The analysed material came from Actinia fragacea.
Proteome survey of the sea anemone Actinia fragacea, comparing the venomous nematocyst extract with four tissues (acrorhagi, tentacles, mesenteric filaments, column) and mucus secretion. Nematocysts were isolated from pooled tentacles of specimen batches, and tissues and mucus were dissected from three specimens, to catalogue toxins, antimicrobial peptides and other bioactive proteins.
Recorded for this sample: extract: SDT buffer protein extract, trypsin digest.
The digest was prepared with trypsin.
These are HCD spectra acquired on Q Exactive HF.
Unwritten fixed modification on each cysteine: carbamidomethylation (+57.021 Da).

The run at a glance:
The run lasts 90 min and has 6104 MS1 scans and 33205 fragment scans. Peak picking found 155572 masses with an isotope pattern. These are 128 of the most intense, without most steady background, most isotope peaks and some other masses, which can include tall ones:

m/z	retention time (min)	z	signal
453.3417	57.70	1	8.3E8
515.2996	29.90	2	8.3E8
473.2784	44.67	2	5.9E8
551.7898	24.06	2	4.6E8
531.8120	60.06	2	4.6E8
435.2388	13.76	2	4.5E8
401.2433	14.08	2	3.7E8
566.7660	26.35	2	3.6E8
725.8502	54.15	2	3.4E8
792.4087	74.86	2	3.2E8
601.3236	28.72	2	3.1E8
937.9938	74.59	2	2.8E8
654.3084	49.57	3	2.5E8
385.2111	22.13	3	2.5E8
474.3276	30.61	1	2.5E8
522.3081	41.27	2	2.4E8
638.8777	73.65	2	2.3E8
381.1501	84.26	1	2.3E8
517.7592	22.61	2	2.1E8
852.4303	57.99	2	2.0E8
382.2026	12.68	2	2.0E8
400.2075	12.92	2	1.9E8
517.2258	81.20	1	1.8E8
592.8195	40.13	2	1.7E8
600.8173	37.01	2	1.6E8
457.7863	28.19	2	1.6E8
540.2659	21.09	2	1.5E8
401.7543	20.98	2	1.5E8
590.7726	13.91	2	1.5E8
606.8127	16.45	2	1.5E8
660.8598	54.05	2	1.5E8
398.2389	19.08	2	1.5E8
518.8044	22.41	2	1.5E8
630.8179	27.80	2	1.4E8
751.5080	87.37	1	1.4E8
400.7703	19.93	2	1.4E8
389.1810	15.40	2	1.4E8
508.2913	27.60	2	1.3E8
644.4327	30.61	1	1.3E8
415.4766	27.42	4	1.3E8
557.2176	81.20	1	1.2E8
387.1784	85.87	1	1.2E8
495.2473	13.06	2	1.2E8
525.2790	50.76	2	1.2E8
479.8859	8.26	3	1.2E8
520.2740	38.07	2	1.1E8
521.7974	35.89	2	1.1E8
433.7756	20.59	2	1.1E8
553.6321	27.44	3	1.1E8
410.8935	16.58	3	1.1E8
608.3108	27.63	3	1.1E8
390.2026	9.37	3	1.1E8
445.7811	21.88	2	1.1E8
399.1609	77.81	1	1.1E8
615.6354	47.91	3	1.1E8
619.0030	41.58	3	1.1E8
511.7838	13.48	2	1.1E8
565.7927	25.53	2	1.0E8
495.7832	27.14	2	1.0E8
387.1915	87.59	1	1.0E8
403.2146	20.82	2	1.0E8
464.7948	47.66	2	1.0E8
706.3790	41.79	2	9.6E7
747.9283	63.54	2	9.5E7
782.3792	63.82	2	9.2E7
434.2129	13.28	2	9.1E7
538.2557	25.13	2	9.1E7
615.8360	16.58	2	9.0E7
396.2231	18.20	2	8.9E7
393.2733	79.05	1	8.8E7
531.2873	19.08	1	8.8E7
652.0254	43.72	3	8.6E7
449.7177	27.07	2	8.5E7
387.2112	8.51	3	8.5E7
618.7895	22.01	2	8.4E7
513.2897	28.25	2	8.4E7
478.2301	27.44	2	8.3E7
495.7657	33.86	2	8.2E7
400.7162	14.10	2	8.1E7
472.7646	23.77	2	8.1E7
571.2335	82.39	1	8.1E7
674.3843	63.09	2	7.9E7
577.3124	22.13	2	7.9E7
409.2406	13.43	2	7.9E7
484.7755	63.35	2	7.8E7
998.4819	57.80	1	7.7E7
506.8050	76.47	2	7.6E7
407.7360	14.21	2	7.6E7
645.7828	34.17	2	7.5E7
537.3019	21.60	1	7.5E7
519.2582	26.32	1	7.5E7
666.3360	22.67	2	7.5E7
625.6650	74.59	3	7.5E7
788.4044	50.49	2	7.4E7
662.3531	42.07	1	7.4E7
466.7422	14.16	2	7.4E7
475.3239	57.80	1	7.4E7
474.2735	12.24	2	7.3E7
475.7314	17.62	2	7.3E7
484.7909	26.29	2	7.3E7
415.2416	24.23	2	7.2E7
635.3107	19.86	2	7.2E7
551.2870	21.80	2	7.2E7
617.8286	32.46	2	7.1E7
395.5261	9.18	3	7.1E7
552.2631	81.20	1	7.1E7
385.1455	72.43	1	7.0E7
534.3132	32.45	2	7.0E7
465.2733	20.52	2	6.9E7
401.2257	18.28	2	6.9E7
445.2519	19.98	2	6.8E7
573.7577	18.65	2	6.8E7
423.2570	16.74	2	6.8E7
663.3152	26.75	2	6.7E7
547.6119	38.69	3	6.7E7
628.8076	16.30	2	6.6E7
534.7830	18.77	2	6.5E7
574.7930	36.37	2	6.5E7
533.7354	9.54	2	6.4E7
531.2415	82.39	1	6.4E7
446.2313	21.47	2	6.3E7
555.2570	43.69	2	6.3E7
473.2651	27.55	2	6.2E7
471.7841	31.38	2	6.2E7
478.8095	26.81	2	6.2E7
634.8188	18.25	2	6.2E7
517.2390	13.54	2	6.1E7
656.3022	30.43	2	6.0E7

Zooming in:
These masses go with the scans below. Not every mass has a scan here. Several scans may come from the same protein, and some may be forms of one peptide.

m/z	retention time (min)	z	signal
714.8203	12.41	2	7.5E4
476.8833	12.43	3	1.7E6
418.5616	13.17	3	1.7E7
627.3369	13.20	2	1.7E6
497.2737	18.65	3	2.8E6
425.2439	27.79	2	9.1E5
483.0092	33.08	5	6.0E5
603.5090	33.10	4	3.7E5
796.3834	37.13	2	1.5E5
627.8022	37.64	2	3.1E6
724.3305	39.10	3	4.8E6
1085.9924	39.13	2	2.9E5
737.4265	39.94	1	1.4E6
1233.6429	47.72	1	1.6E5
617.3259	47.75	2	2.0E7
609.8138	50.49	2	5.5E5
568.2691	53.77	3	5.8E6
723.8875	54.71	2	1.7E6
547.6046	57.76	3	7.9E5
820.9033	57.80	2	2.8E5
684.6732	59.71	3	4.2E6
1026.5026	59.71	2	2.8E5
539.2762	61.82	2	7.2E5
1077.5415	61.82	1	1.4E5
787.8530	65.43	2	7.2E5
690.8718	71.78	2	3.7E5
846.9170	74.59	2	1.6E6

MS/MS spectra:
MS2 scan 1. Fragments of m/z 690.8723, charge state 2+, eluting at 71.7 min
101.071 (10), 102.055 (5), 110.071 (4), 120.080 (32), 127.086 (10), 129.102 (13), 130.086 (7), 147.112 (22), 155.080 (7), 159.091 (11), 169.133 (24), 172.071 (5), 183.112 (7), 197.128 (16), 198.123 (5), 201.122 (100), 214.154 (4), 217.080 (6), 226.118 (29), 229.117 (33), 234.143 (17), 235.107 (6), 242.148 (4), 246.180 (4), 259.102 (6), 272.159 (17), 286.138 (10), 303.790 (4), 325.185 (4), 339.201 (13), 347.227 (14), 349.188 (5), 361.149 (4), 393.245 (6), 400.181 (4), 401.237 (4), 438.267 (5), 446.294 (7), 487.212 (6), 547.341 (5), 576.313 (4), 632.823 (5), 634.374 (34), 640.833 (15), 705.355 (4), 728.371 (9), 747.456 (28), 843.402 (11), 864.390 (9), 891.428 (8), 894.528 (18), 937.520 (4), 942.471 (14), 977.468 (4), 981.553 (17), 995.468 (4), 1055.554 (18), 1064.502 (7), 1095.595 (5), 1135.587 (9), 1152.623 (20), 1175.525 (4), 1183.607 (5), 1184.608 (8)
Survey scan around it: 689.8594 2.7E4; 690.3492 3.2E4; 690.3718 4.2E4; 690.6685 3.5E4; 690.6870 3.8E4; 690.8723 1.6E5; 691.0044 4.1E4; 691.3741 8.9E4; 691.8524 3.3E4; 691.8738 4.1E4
Labelled peaks: {"y1 +K": 147.112, "y2 +S": 234.143, "y3 +L": 347.227, "y4 +V": 446.294, "y5 +T": 547.341, "y6 +S": 634.374, "y7 +I": 747.456, "y8 +F": 894.528, "y9 +S": 981.553, "y10 +N": 1095.595, "y11 +G": 1152.623, "b2 +DL": 229.117, "b3 +G": 286.138, "b4 +N": 400.181, "b5 +S": 487.212, "y1-H2O": 129.102, "y1-NH3": 130.086, "y11-NH3": 1135.587, "a2": 201.122, "internal GN": 172.071, "internal SF": 235.107, "internal GNS": 259.102, "internal ISTV": 401.237, "imm F": 120.080}
Putative peptide: DLGNSFISTVLSK [99%]

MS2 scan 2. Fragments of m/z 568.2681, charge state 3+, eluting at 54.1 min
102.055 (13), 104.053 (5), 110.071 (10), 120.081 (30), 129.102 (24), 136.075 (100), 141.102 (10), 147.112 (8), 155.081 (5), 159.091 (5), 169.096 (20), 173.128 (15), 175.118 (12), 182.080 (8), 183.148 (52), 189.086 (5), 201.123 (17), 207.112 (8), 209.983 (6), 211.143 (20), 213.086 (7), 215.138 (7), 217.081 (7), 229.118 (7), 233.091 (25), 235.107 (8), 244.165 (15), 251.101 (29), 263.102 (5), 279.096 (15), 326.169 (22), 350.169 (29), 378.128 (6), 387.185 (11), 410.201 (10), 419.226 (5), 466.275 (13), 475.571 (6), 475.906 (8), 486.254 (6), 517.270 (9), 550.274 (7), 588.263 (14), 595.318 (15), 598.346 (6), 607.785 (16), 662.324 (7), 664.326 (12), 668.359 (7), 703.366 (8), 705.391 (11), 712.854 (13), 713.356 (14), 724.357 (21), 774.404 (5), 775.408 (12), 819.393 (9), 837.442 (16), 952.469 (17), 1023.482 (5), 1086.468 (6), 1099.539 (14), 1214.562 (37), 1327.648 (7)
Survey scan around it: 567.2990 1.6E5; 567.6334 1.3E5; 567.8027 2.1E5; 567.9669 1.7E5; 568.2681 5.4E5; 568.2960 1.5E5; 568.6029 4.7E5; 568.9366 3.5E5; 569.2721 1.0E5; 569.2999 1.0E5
Labelled peaks: {"y1 +K": 147.112, "y3 +YR": 466.275, "y4 +E": 595.318, "y5 +E": 724.357, "y6 +L": 837.442, "y6++": 419.226, "y7 +D": 952.469, "y8 +F": 1099.539, "y8++": 550.274, "y9 +D": 1214.562, "y9++": 607.785, "y10 +I": 1327.648, "y10++": 664.326, "y11++ +P": 712.854, "y11+++": 475.571, "b2 +YD": 279.096, "y1-H2O": 129.102, "a2": 251.101, "internal PI-CO": 183.148, "internal ID-CO": 201.123, "internal PI": 211.143, "internal DP": 213.086, "internal ID": 229.118, "internal DF-CO": 235.107, "internal DF": 263.102, "internal DPI": 326.169, "internal DFD": 378.128, "internal PIDFD": 588.263, "imm E": 102.055, "imm F": 120.081, "imm Y": 136.075, "y11+++ isotope": 475.906, "y11++ isotope": 713.356}
Putative peptide: YDPIDFDLEEYRK [99%]

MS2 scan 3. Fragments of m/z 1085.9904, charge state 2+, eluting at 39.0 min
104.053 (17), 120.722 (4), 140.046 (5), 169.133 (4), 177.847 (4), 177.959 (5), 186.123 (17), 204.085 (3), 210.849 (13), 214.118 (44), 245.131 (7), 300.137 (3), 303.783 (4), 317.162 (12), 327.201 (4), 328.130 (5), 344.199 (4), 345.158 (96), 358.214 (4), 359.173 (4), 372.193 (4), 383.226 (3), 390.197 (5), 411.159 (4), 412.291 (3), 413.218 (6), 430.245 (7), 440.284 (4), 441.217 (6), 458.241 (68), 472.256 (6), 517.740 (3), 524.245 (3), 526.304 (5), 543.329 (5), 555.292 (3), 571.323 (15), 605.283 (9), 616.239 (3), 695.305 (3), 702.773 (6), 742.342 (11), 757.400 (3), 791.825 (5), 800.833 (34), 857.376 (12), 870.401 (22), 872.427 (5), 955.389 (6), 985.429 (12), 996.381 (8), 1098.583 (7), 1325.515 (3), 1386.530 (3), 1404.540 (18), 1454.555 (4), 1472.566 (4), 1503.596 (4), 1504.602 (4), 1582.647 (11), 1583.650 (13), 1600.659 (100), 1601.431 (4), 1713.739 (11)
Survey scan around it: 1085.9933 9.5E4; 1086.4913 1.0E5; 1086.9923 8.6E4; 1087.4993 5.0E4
Labelled peaks: {"y3 +NEK": 390.197, "y5 +SQ": 605.283, "y6 +H": 742.342, "y8 +GA": 870.401, "y9 +D": 985.429, "y13": 1404.540, "y13++": 702.773, "y14 +V": 1503.596, "y15 +P": 1600.659, "y15++": 800.833, "y16 +L": 1713.739, "y16++": 857.376, "b2 +NV": 214.118, "b3 +M": 345.158, "b4 +L": 458.241, "b5 +L": 571.323, "y13-H2O": 1386.530, "y15-H2O": 1582.647, "y15-H2O++": 791.825, "b3-NH3": 328.130, "b4-NH3": 441.217, "a2": 186.123, "a3": 317.162, "a4": 430.245, "a5": 543.329, "internal ML": 245.131, "internal VML": 344.199, "internal MLL": 358.214, "internal PVGSCD": 616.239, "imm M": 104.053, "y14 isotope": 1504.602, "y15-H2O isotope": 1583.650}
Putative peptide: NVMLLPVGSCDDGAHSQNEK [99%]

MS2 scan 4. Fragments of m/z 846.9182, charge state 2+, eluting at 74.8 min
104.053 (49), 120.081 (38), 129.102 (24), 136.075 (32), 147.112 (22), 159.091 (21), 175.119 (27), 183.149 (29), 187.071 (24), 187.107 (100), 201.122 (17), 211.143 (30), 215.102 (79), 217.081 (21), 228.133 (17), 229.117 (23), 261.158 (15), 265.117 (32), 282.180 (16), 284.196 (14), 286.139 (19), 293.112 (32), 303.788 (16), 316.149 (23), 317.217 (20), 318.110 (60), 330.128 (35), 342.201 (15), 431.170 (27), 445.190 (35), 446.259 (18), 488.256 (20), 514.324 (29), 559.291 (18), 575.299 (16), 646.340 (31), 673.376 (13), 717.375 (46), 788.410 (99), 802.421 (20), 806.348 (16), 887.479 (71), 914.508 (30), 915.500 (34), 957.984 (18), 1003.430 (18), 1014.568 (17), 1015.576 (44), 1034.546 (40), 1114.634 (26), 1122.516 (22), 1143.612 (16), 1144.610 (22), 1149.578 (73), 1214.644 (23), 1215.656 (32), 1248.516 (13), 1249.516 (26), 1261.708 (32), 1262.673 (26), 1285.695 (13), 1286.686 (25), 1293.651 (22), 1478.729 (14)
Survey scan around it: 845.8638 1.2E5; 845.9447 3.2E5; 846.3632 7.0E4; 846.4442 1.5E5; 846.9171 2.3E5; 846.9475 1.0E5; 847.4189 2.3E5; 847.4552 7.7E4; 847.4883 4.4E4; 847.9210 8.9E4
Labelled peaks: {"y1 +K": 147.112, "y3 +GL": 317.217, "y4 +E": 446.259, "y5 +E": 575.299, "y6 +A": 646.340, "y7 +A": 717.375, "y8 +A": 788.410, "y9 +V": 887.479, "y10 +F": 1034.546, "y11 +D": 1149.578, "y14 +TDL": 1478.729, "b2 +DV": 215.102, "b3 +T": 316.149, "b7": 806.348, "y1-H2O": 129.102, "a2": 187.107, "internal EG": 187.071, "internal VT": 201.122, "internal TD": 217.081, "internal DL": 229.117, "internal AEE": 330.128, "internal TDLD": 445.190, "imm F": 120.081}
Putative peptide: DVTDLDFVAAAEEGLK [99%]

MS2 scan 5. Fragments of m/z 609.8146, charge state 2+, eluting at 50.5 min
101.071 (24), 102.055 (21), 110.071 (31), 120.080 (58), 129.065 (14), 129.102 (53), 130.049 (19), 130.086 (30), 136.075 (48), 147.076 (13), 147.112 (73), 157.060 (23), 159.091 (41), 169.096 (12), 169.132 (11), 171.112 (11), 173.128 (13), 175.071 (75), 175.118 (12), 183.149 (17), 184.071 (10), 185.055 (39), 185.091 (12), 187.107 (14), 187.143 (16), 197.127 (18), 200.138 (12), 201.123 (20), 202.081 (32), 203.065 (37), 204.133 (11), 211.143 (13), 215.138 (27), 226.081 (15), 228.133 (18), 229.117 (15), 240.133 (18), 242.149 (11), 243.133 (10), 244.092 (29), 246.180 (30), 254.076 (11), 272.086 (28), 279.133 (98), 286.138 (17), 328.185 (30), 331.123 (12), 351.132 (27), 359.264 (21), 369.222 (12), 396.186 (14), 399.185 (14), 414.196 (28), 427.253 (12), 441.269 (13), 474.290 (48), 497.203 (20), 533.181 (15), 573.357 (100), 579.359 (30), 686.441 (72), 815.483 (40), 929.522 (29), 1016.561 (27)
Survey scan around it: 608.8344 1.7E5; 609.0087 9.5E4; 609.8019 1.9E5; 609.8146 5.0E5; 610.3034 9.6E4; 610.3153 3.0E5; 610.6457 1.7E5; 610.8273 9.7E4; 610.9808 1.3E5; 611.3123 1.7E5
Labelled peaks: {"y1 +K": 147.112, "y2 +V": 246.180, "y3 +L": 359.264, "y4 +D": 474.290, "y5 +V": 573.357, "y6 +I": 686.441, "y7 +E": 815.483, "y8 +N": 929.522, "y9 +S": 1016.561, "b2 +DS": 203.065, "b5 +SNE": 533.181, "y1-H2O": 129.102, "y1-NH3": 130.086, "b2-H2O": 185.055, "b3-H2O": 272.086, "a2": 175.071, "internal IVD": 328.185, "internal SNE": 331.123, "internal VDLV": 427.253, "internal IVDL": 441.269, "imm E": 102.055}
Putative peptide: DSSNEIVDLVK [99%]

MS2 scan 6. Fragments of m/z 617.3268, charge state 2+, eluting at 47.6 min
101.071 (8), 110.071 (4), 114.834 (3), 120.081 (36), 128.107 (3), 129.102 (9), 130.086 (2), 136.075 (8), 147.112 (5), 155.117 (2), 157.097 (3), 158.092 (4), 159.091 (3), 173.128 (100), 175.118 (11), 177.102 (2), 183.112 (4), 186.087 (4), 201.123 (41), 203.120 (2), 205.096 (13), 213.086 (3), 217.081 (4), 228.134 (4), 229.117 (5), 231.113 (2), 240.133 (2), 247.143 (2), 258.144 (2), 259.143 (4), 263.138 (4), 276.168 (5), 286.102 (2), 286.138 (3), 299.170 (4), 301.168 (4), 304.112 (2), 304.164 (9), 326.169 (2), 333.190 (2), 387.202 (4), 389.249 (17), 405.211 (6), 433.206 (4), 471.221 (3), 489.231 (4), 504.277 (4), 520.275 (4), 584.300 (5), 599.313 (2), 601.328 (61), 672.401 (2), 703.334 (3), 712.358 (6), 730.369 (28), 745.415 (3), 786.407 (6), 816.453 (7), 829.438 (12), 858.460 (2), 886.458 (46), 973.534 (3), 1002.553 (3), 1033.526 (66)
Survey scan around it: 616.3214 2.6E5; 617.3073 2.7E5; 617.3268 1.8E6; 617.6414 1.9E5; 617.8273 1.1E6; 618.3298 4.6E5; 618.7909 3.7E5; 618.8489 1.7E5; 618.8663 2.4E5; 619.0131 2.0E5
Labelled peaks: {"y1 +R": 175.118, "y2 +T": 276.168, "y3 +L": 389.249, "y5 +PD": 601.328, "y5++": 301.168, "y7 +VE": 829.438, "y8 +G": 886.458, "y9 +F": 1033.526, "b2 +TV": 201.123, "b4 +FG": 405.211, "b5 +V": 504.277, "b7 +EP": 730.369, "y1-NH3": 158.092, "y5-NH3": 584.300, "b2-H2O": 183.112, "b4-H2O": 387.202, "b7-H2O": 712.358, "a2": 173.128, "internal GV-CO": 129.102, "internal GV": 157.097, "internal FG-CO": 177.102, "internal FG": 205.096, "internal PD": 213.086, "internal VE": 229.117, "internal VF": 247.143, "internal GVE": 286.138, "internal VFG": 304.164, "internal VEP": 326.169, "internal FGVE": 433.206, "imm F": 120.081}
Putative peptide: TVFGVEPDLTR [99%]

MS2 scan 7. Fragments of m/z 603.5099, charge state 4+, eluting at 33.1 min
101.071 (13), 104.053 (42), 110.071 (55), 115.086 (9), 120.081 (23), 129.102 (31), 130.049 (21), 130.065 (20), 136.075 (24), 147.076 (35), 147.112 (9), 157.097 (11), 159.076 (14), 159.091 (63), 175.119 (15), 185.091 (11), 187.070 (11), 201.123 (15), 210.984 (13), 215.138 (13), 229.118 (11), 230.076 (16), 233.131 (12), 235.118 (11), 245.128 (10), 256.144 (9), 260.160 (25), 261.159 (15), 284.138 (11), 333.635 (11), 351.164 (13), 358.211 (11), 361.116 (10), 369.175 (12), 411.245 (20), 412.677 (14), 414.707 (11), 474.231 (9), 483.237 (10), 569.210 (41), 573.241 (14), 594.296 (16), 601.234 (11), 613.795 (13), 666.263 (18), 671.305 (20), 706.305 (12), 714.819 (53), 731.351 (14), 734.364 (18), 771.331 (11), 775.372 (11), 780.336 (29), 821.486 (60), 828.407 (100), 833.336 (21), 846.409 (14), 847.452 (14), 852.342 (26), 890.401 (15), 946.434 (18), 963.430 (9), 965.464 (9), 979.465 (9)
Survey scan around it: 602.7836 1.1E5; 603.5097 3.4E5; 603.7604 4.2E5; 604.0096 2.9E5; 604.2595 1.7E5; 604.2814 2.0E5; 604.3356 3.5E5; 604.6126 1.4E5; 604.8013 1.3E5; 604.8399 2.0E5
Labelled peaks: {"y1 +R": 175.119, "y5": 594.296, "y6 +H": 731.351, "y7 +P": 828.407, "y7++": 414.707, "y8 +H": 965.464, "y8++": 483.237, "y10++ +FN": 613.795, "y11++ +D": 671.305, "y12++ +S": 714.819, "y13++ +M": 780.336, "b6": 569.210, "b7 +P": 666.263, "b7++": 333.635, "b8 +W": 852.342, "y12-NH3++": 706.305, "y13-H2O++": 771.331, "internal GE-CO": 159.076, "internal GE": 187.070, "internal HP": 235.118, "internal PW-CO": 256.144, "internal PW": 284.138, "imm Q": 101.071, "imm M": 104.053, "imm H": 110.071, "imm F": 120.081, "imm Y": 136.075, "imm W": 159.091}
Putative peptide: MGHGGEPWMSDFNHPHYQAGR [99%]

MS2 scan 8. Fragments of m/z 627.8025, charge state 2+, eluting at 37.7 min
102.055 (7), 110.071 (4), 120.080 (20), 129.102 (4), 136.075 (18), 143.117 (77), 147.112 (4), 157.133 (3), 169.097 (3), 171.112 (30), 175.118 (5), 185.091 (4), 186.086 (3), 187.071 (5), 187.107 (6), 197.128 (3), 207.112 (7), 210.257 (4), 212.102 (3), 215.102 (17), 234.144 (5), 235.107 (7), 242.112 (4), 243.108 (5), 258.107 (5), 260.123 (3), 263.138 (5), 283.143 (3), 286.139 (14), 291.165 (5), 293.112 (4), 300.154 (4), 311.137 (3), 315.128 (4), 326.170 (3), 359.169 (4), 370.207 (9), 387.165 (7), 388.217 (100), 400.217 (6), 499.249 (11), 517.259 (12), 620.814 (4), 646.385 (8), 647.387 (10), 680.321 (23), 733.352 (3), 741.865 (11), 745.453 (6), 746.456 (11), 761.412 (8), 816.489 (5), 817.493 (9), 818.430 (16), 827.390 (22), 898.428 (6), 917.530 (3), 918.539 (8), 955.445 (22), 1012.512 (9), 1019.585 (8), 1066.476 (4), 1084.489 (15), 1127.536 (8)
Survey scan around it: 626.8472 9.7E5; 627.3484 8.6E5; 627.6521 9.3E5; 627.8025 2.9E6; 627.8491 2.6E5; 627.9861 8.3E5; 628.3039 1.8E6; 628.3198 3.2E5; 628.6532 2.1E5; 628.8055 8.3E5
Labelled peaks: {"y1 +K": 147.112, "y2 +S": 234.144, "y3 +G": 291.165, "y4 +P": 388.217, "y5 +E": 517.259, "y6 +Y": 680.321, "y7 +F": 827.390, "y8 +A": 898.428, "y9 +G": 955.445, "y10 +E": 1084.489, "b2 +GI": 171.112, "b3 +E": 300.154, "y1-H2O": 129.102, "y4-H2O": 370.207, "y5-H2O": 499.249, "y10-H2O": 1066.476, "a2": 143.117, "internal EG": 187.071, "internal PGS": 242.112, "internal EGA": 258.107, "internal FY-CO": 283.143, "internal YE": 293.112, "internal FY": 311.137, "imm E": 102.055, "imm F": 120.080, "imm Y": 136.075}
Putative peptide: GIEGAFYEPGSK [99%]

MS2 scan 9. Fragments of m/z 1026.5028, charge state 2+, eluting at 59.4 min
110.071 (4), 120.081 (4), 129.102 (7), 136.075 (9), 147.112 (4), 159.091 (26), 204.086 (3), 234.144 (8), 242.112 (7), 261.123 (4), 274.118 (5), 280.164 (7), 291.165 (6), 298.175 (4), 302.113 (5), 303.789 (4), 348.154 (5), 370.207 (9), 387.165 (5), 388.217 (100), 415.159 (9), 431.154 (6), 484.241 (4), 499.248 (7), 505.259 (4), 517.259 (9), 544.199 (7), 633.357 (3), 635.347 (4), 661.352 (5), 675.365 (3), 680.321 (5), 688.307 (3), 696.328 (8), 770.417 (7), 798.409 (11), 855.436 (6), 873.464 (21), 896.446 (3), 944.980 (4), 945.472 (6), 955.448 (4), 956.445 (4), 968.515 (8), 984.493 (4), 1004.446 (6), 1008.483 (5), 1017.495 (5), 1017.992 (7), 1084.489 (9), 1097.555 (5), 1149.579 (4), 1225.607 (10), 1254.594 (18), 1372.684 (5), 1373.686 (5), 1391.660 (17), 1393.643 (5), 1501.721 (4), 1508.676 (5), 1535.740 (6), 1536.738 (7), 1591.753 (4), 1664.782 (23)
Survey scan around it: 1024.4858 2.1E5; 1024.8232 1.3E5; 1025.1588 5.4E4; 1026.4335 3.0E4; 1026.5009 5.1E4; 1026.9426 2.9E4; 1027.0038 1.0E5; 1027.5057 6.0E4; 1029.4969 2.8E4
Compared with scan 8, the neutral mass is about 797.40 Da heavier. Recurring here: that scan's y1, y2, y3, y4, y5, y6, y9 and y10. Shifted by that mass: scan 8's b2 to 968.515 (b9 here), b3 to 1097.555 (b10 here).
Labelled peaks: {"y1 +K": 147.112, "y2 +S": 234.144, "y3 +G": 291.165, "y4 +P": 388.217, "y5 +E": 517.259, "y6 +Y": 680.321, "y9 +GAF": 955.448, "y10 +E": 1084.489, "y12 +GI": 1254.594, "y13 +H": 1391.660, "y13++": 696.328, "y17++": 896.446, "y18++ +P": 944.980, "b2 +YP": 261.123, "b3 +S": 348.154, "b6 +LSI": 661.352, "b7 +H": 798.409, "b8 +G": 855.436, "b9 +I": 968.515, "b10 +E": 1097.555, "b12 +GA": 1225.607, "b13 +F": 1372.684, "b14 +Y": 1535.740, "b15 +E": 1664.782, "y1-H2O": 129.102, "y4-H2O": 370.207, "y5-H2O": 499.248, "a6": 633.357, "a7": 770.417, "precursor-H2O++": 1017.495, "precursor-NH3++": 1017.992, "internal PGS": 242.112, "internal PSL-H2O": 280.164, "internal PSL": 298.175, "internal PSLSIH": 635.347, "imm H": 110.071, "imm F": 120.081, "imm Y": 136.075, "y9 isotope": 956.445, "b13 isotope": 1373.686, "b14 isotope": 1536.738}
Putative peptide: YPSLSIHGIEGAFYEPGSK [99%]

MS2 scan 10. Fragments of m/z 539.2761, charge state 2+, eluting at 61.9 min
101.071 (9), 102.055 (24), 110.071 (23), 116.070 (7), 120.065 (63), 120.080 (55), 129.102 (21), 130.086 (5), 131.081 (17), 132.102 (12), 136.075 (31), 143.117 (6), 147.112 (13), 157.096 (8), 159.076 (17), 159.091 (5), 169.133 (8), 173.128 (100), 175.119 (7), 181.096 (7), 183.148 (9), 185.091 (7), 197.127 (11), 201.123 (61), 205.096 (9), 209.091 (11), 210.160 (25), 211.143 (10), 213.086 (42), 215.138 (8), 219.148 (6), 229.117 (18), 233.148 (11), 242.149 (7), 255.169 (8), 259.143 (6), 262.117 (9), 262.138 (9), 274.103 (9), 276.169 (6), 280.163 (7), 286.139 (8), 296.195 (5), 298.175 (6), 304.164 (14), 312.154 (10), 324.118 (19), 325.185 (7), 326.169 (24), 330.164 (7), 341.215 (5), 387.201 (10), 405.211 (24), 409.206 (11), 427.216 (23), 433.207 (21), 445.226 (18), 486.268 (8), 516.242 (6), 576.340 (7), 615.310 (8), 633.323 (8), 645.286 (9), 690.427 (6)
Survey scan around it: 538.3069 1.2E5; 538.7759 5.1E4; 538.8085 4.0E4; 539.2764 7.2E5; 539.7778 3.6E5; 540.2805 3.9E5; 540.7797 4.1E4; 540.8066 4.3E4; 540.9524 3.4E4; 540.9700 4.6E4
Against scan 6, this peptide measures about 156.10 Da lighter. Recurring here: that scan's b2 and b4. Shifted by that mass: scan 6's y2 to 120.065 (y1 here), y3 to 233.148 (y2 here), y5 to 445.226 (y4 here).
Labelled peaks: {"y1 +T": 120.065, "y2 +L": 233.148, "y4 +PD": 445.226, "b2 +TV": 201.123, "b4 +FG": 405.211, "b6 +VE": 633.323, "y1-H2O": 102.055, "y2-H2O": 215.138, "y3-H2O": 330.164, "y4-H2O": 427.216, "b4-H2O": 387.201, "b5-H2O": 486.268, "b6-H2O": 615.310, "a2": 173.128, "internal GV-CO": 129.102, "internal GV": 157.096, "internal PD-CO": 185.091, "internal FG": 205.096, "internal PD": 213.086, "internal VE": 229.117, "internal GVE": 286.139, "internal VFG": 304.164, "internal VEP": 326.169, "internal FGVE": 433.207, "imm F": 120.080}
Putative peptide: TVFGVEPDLT [99%]

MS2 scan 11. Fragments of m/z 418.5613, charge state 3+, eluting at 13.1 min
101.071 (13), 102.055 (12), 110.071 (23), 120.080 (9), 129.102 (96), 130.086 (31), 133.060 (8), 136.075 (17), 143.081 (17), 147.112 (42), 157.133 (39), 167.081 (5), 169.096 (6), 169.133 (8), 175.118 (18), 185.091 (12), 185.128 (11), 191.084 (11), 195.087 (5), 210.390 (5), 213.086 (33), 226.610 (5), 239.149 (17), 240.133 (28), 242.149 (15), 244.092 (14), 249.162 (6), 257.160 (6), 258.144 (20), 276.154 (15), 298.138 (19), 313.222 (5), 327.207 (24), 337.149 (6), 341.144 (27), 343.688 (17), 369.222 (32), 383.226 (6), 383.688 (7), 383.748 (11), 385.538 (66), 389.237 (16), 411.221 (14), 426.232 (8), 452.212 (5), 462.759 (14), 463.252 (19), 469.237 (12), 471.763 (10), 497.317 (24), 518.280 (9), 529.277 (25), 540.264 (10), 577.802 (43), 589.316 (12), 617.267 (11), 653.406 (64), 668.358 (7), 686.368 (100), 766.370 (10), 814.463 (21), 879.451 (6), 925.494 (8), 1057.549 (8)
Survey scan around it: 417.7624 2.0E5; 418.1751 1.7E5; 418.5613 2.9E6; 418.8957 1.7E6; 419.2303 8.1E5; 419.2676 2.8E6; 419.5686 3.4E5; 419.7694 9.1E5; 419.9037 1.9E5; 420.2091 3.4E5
Labelled peaks: {"y1 +K": 147.112, "y2 +E": 276.154, "y3 +I": 389.237, "y4 +E": 518.280, "y5 +A": 589.316, "y6 +P": 686.368, "y6++": 343.688, "y7 +K": 814.463, "y8++ +Q": 471.763, "y9 +D": 1057.549, "y9++": 529.277, "y10++ +P": 577.802, "y10+++": 385.538, "y1-H2O": 129.102, "y1-NH3": 130.086, "y2-H2O": 258.144, "y6-H2O": 668.358, "y8-NH3": 925.494, "y8-H2O++": 462.759, "y8-NH3++": 463.252, "a2": 169.133, "internal PAE": 298.138, "internal PDQ": 341.144, "internal PAEI": 411.221, "internal KPAE": 426.232, "internal PDQK": 469.237, "internal PAEIE": 540.264, "imm Q": 101.071, "imm E": 102.055}
Putative peptide: VPDQKPAEIEK [99%]

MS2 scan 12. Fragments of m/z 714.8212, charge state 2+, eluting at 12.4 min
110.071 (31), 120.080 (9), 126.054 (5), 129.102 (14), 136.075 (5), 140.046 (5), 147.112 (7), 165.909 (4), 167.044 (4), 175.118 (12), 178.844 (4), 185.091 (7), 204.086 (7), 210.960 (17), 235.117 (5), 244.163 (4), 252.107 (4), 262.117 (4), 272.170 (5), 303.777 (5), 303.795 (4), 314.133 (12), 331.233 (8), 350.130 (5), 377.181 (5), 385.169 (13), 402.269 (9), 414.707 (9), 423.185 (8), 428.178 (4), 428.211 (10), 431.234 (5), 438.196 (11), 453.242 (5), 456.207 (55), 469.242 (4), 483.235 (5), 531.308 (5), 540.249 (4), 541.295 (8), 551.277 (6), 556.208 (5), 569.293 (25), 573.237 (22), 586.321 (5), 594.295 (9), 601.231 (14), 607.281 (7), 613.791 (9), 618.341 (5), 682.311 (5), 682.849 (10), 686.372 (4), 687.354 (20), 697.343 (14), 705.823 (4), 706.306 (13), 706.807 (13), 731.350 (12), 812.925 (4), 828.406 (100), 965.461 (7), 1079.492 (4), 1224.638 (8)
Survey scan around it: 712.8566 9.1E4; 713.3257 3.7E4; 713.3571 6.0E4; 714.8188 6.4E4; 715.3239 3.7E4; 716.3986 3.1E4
Relative to scan 7, this peptide measures about 982.38 Da lighter. Shared peaks include that scan's y1, y5, y6, y7, y7++, y8, y8++ and y10++.
Labelled peaks: {"y1 +R": 175.118, "y4 +QAG": 431.234, "y5 +Y": 594.295, "y6 +H": 731.350, "y7 +P": 828.406, "y7++": 414.707, "y8 +H": 965.461, "y8++": 483.235, "y9 +N": 1079.492, "y9++": 540.249, "y10++ +F": 613.791, "b3 +SDF": 350.130, "b5 +NH": 601.231, "a5": 573.237, "precursor-NH3++": 706.306, "imm H": 110.071, "imm F": 120.080, "imm Y": 136.075, "precursor-NH3++ isotope": 706.807}
Putative peptide: SDFNHPHYQAGR [99%]

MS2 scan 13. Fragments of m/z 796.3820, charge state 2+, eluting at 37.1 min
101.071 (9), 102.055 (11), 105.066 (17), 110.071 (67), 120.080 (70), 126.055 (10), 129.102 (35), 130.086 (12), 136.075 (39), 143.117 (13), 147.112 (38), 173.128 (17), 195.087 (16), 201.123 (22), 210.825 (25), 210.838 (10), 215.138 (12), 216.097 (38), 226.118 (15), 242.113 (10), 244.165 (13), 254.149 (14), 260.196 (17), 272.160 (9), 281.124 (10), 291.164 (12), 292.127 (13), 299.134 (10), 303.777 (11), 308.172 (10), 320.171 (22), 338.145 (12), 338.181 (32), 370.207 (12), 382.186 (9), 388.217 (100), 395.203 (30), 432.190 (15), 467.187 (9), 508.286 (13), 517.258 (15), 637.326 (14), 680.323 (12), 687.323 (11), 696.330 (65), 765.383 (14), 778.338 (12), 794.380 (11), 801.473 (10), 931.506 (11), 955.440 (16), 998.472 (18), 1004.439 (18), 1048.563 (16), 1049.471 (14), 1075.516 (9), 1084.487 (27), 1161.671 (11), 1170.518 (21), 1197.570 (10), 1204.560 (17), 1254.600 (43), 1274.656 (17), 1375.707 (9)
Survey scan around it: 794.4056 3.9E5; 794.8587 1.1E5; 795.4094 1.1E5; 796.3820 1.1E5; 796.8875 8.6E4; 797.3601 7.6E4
Against scan 8, the neutral mass is about 337.16 Da heavier. Shared peaks include scan 8's y1, y3, y4, y5, y6, y9 and y10. Moved by the same mass: that scan's b3 to 637.326 (b6 here).
Labelled peaks: {"y1 +K": 147.112, "y3 +GS": 291.164, "y4 +P": 388.217, "y5 +E": 517.258, "y6 +Y": 680.323, "y9 +GAF": 955.440, "y10 +E": 1084.487, "y11 +I": 1197.570, "y12 +G": 1254.600, "y13++ +H": 696.330, "b2 +SI": 201.123, "b3 +H": 338.181, "b4 +G": 395.203, "b5 +I": 508.286, "b6 +E": 637.326, "b8 +GA": 765.383, "b10 +FY": 1075.516, "b11 +E": 1204.560, "y1-H2O": 129.102, "y1-NH3": 130.086, "y4-H2O": 370.207, "y13-H2O++": 687.323, "b3-H2O": 320.171, "a2": 173.128, "internal HG": 195.087, "internal PGS": 242.113, "internal IHG": 308.172, "imm E": 102.055, "imm H": 110.071, "imm F": 120.080, "imm Y": 136.075}
Putative peptide: SIHGIEGAFYEPGSK [90%]

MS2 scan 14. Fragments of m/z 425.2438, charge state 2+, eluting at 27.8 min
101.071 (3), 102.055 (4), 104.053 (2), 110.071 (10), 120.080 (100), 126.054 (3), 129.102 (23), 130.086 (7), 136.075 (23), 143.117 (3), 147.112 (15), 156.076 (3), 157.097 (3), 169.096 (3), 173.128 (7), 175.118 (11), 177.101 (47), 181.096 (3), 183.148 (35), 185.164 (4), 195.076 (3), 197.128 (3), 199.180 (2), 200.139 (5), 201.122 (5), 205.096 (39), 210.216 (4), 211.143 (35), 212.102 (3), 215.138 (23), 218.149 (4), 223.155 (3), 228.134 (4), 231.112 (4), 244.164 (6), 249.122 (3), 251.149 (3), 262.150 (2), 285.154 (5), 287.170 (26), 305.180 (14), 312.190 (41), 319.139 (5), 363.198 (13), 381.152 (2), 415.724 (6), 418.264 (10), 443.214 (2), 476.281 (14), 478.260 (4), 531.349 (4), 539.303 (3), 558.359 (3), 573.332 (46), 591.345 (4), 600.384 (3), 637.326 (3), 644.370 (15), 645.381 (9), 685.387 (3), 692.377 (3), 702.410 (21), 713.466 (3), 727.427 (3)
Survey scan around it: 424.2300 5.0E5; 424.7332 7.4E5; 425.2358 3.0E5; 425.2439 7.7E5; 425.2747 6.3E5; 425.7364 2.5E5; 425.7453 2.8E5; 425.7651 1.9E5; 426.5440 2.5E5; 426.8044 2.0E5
Labelled peaks: {"y1 +K": 147.112, "y2 +A": 218.149, "y3 +S": 305.180, "y4 +I": 418.264, "y5 +I": 531.349, "y7 +GN": 702.410, "b2 +FG": 205.096, "b3 +N": 319.139, "y1-H2O": 129.102, "y1-NH3": 130.086, "y2-H2O": 200.139, "y2-NH3": 201.122, "y3-H2O": 287.170, "y7-NH3": 685.387, "a2": 177.101, "internal NI": 228.134, "internal GNI": 285.154, "imm F": 120.080}
Putative peptide: FGNIISAK [99%]

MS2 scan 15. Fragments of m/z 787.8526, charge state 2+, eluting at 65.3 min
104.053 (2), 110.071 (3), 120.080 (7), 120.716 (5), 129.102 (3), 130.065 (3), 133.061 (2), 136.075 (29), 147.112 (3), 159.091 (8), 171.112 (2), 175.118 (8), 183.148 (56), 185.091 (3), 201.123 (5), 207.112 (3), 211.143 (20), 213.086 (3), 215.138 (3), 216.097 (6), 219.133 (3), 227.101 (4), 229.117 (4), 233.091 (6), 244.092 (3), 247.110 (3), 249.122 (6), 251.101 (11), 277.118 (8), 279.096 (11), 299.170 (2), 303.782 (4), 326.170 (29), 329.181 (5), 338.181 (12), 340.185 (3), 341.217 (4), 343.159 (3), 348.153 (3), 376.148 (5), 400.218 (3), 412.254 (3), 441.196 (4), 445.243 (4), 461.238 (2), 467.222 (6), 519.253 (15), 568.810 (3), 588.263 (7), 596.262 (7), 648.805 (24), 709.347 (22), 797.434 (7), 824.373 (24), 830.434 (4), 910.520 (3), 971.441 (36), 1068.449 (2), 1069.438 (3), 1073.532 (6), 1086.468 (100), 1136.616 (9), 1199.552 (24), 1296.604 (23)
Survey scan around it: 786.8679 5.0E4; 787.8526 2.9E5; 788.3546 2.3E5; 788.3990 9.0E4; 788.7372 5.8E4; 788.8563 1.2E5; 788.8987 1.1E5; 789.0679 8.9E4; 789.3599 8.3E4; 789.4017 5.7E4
Compared with scan 2, this peptide measures about 128.09 Da lighter. Shared peaks include scan 2's b2. Shifted by that mass: scan 2's y3 to 338.181 (y2 here), y4 to 467.222 (y3 here), y5 to 596.262 (y4 here), y6 to 709.347 (y5 here), y7 to 824.373 (y6 here).
Labelled peaks: {"y1 +R": 175.118, "y2 +Y": 338.181, "y3 +E": 467.222, "y4 +E": 596.262, "y5 +L": 709.347, "y6 +D": 824.373, "y7 +F": 971.441, "y8 +D": 1086.468, "y9 +I": 1199.552, "y10 +P": 1296.604, "y10++": 648.805, "b2 +YD": 279.096, "b3 +P": 376.148, "y8-H2O": 1068.449, "y8-NH3": 1069.438, "a2": 251.101, "a3": 348.153, "internal PI-CO": 183.148, "internal DP-CO": 185.091, "internal ID-CO": 201.123, "internal PI": 211.143, "internal DP": 213.086, "internal ID": 229.117, "internal DPI": 326.170, "internal DPID": 441.196, "internal PIDFD": 588.263, "imm F": 120.080, "imm Y": 136.075}
Putative peptide: YDPIDFDLEEYR [99%]

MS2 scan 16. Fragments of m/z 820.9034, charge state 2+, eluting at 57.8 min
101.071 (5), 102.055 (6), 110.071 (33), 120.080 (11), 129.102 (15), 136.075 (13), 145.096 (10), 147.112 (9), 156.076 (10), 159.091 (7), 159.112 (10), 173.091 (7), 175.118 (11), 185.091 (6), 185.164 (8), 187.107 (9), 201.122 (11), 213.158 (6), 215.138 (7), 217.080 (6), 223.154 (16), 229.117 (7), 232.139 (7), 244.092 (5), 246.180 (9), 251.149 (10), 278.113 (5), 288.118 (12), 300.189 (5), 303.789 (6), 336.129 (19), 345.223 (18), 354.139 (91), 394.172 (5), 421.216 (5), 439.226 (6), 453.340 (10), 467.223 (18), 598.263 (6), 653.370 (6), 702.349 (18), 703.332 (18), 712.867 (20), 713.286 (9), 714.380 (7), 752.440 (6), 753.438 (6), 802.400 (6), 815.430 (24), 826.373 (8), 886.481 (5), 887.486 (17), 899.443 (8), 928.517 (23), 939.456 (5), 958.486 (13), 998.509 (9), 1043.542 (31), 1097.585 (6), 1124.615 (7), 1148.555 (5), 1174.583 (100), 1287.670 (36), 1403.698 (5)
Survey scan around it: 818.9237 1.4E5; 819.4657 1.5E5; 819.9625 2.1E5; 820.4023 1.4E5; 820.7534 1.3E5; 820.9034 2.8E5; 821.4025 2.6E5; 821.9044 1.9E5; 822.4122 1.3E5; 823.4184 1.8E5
Labelled peaks: {"y1 +R": 175.118, "y2 +G": 232.139, "y3 +L": 345.223, "y6 +QND": 702.349, "y7 +L": 815.430, "y8 +L": 928.517, "y9 +D": 1043.542, "y10 +M": 1174.583, "y11 +I": 1287.670, "y12++ +H": 712.867, "b2 +TD": 217.080, "b3 +H": 354.139, "b4 +I": 467.223, "b5 +M": 598.263, "b6 +D": 713.286, "b7 +L": 826.373, "b8 +L": 939.456, "b3-H2O": 336.129, "a4": 439.226, "internal DL-CO": 201.122, "internal HI-CO": 223.154, "internal DL": 229.117, "internal HI": 251.149, "imm Q": 101.071, "imm H": 110.071}
Putative peptide: TDHIMDLLQNDLGR [99%]

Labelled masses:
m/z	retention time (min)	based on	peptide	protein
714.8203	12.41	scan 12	SDFNHPHYQAGR	Cytosolic non-specific dipeptidase-like isoform X1 (A0A6P8J1E9)
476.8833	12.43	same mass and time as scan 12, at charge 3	SDFNHPHYQAGR	Cytosolic non-specific dipeptidase-like isoform X1 (A0A6P8J1E9)
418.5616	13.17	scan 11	VPDQKPAEIEK	Cytosolic non-specific dipeptidase-like isoform X1 (A0A6P8J1E9)
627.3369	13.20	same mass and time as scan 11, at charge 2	VPDQKPAEIEK	Cytosolic non-specific dipeptidase-like isoform X1 (A0A6P8J1E9)
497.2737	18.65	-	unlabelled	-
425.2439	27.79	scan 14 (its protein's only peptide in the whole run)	FGNIISAK	CUGBP Elav-like family member 2 (A0A6P8HR17) (rests on one peptide)
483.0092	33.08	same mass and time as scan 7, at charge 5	MGHGGEPWMSDFNHPHYQAGR	Cytosolic non-specific dipeptidase-like isoform X1 (A0A6P8J1E9)
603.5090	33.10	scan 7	MGHGGEPWMSDFNHPHYQAGR	Cytosolic non-specific dipeptidase-like isoform X1 (A0A6P8J1E9)
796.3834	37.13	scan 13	SIHGIEGAFYEPGSK	Cytosolic non-specific dipeptidase-like isoform X1 (A0A6P8J1E9)
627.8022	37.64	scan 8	GIEGAFYEPGSK	Cytosolic non-specific dipeptidase-like isoform X1 (A0A6P8J1E9)
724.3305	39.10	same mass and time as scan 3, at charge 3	NVMLLPVGSCDDGAHSQNEK	Cytosolic non-specific dipeptidase-like isoform X1 (A0A6P8J1E9)
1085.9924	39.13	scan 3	NVMLLPVGSCDDGAHSQNEK	Cytosolic non-specific dipeptidase-like isoform X1 (A0A6P8J1E9)
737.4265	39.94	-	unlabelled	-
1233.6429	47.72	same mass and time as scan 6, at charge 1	TVFGVEPDLTR	Cytosolic non-specific dipeptidase-like isoform X1 (A0A6P8J1E9)
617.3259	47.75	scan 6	TVFGVEPDLTR	Cytosolic non-specific dipeptidase-like isoform X1 (A0A6P8J1E9)
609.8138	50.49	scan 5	DSSNEIVDLVK	Prominin-1-A-like isoform X1 (A0A6P8HTV5)
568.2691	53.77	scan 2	YDPIDFDLEEYRK	Cytosolic non-specific dipeptidase-like isoform X1 (A0A6P8J1E9)
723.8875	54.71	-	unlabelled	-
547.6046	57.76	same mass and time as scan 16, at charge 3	TDHIMDLLQNDLGR	Prominin-1-A-like isoform X1 (A0A6P8HTV5)
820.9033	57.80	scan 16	TDHIMDLLQNDLGR	Prominin-1-A-like isoform X1 (A0A6P8HTV5)
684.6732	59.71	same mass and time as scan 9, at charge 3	YPSLSIHGIEGAFYEPGSK	Cytosolic non-specific dipeptidase-like isoform X1 (A0A6P8J1E9)
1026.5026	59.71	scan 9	YPSLSIHGIEGAFYEPGSK	Cytosolic non-specific dipeptidase-like isoform X1 (A0A6P8J1E9)
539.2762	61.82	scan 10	TVFGVEPDLT	Cytosolic non-specific dipeptidase-like isoform X1 (A0A6P8J1E9)
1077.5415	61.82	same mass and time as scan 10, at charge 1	TVFGVEPDLT	Cytosolic non-specific dipeptidase-like isoform X1 (A0A6P8J1E9)
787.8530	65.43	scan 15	YDPIDFDLEEYR	Cytosolic non-specific dipeptidase-like isoform X1 (A0A6P8J1E9)
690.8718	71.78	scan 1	DLGNSFISTVLSK	Prominin-1-A-like isoform X1 (A0A6P8HTV5)
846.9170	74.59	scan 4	DVTDLDFVAAAEEGLK	Prominin-1-A-like isoform X1 (A0A6P8HTV5)

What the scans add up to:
- Scans 1, 4, 5 and 16: 4 peptides of Prominin-1-A-like isoform X1 (LOC116292800, A0A6P8HTV5, Actinia tenebrosa). These scans cover residues 62-74, 342-357, 735-745 and 759-772 of its 878 residues.
- Scans 2, 3, 6, 7, 8, 9, 10, 11, 12, 13 and 15: 11 peptides of Cytosolic non-specific dipeptidase-like isoform X1 (LOC116307316, A0A6P8J1E9, Actinia tenebrosa). These scans cover residues 279-291, 313-331, 347-357, 380-400, 405-415 and 433-452 of its 475 residues.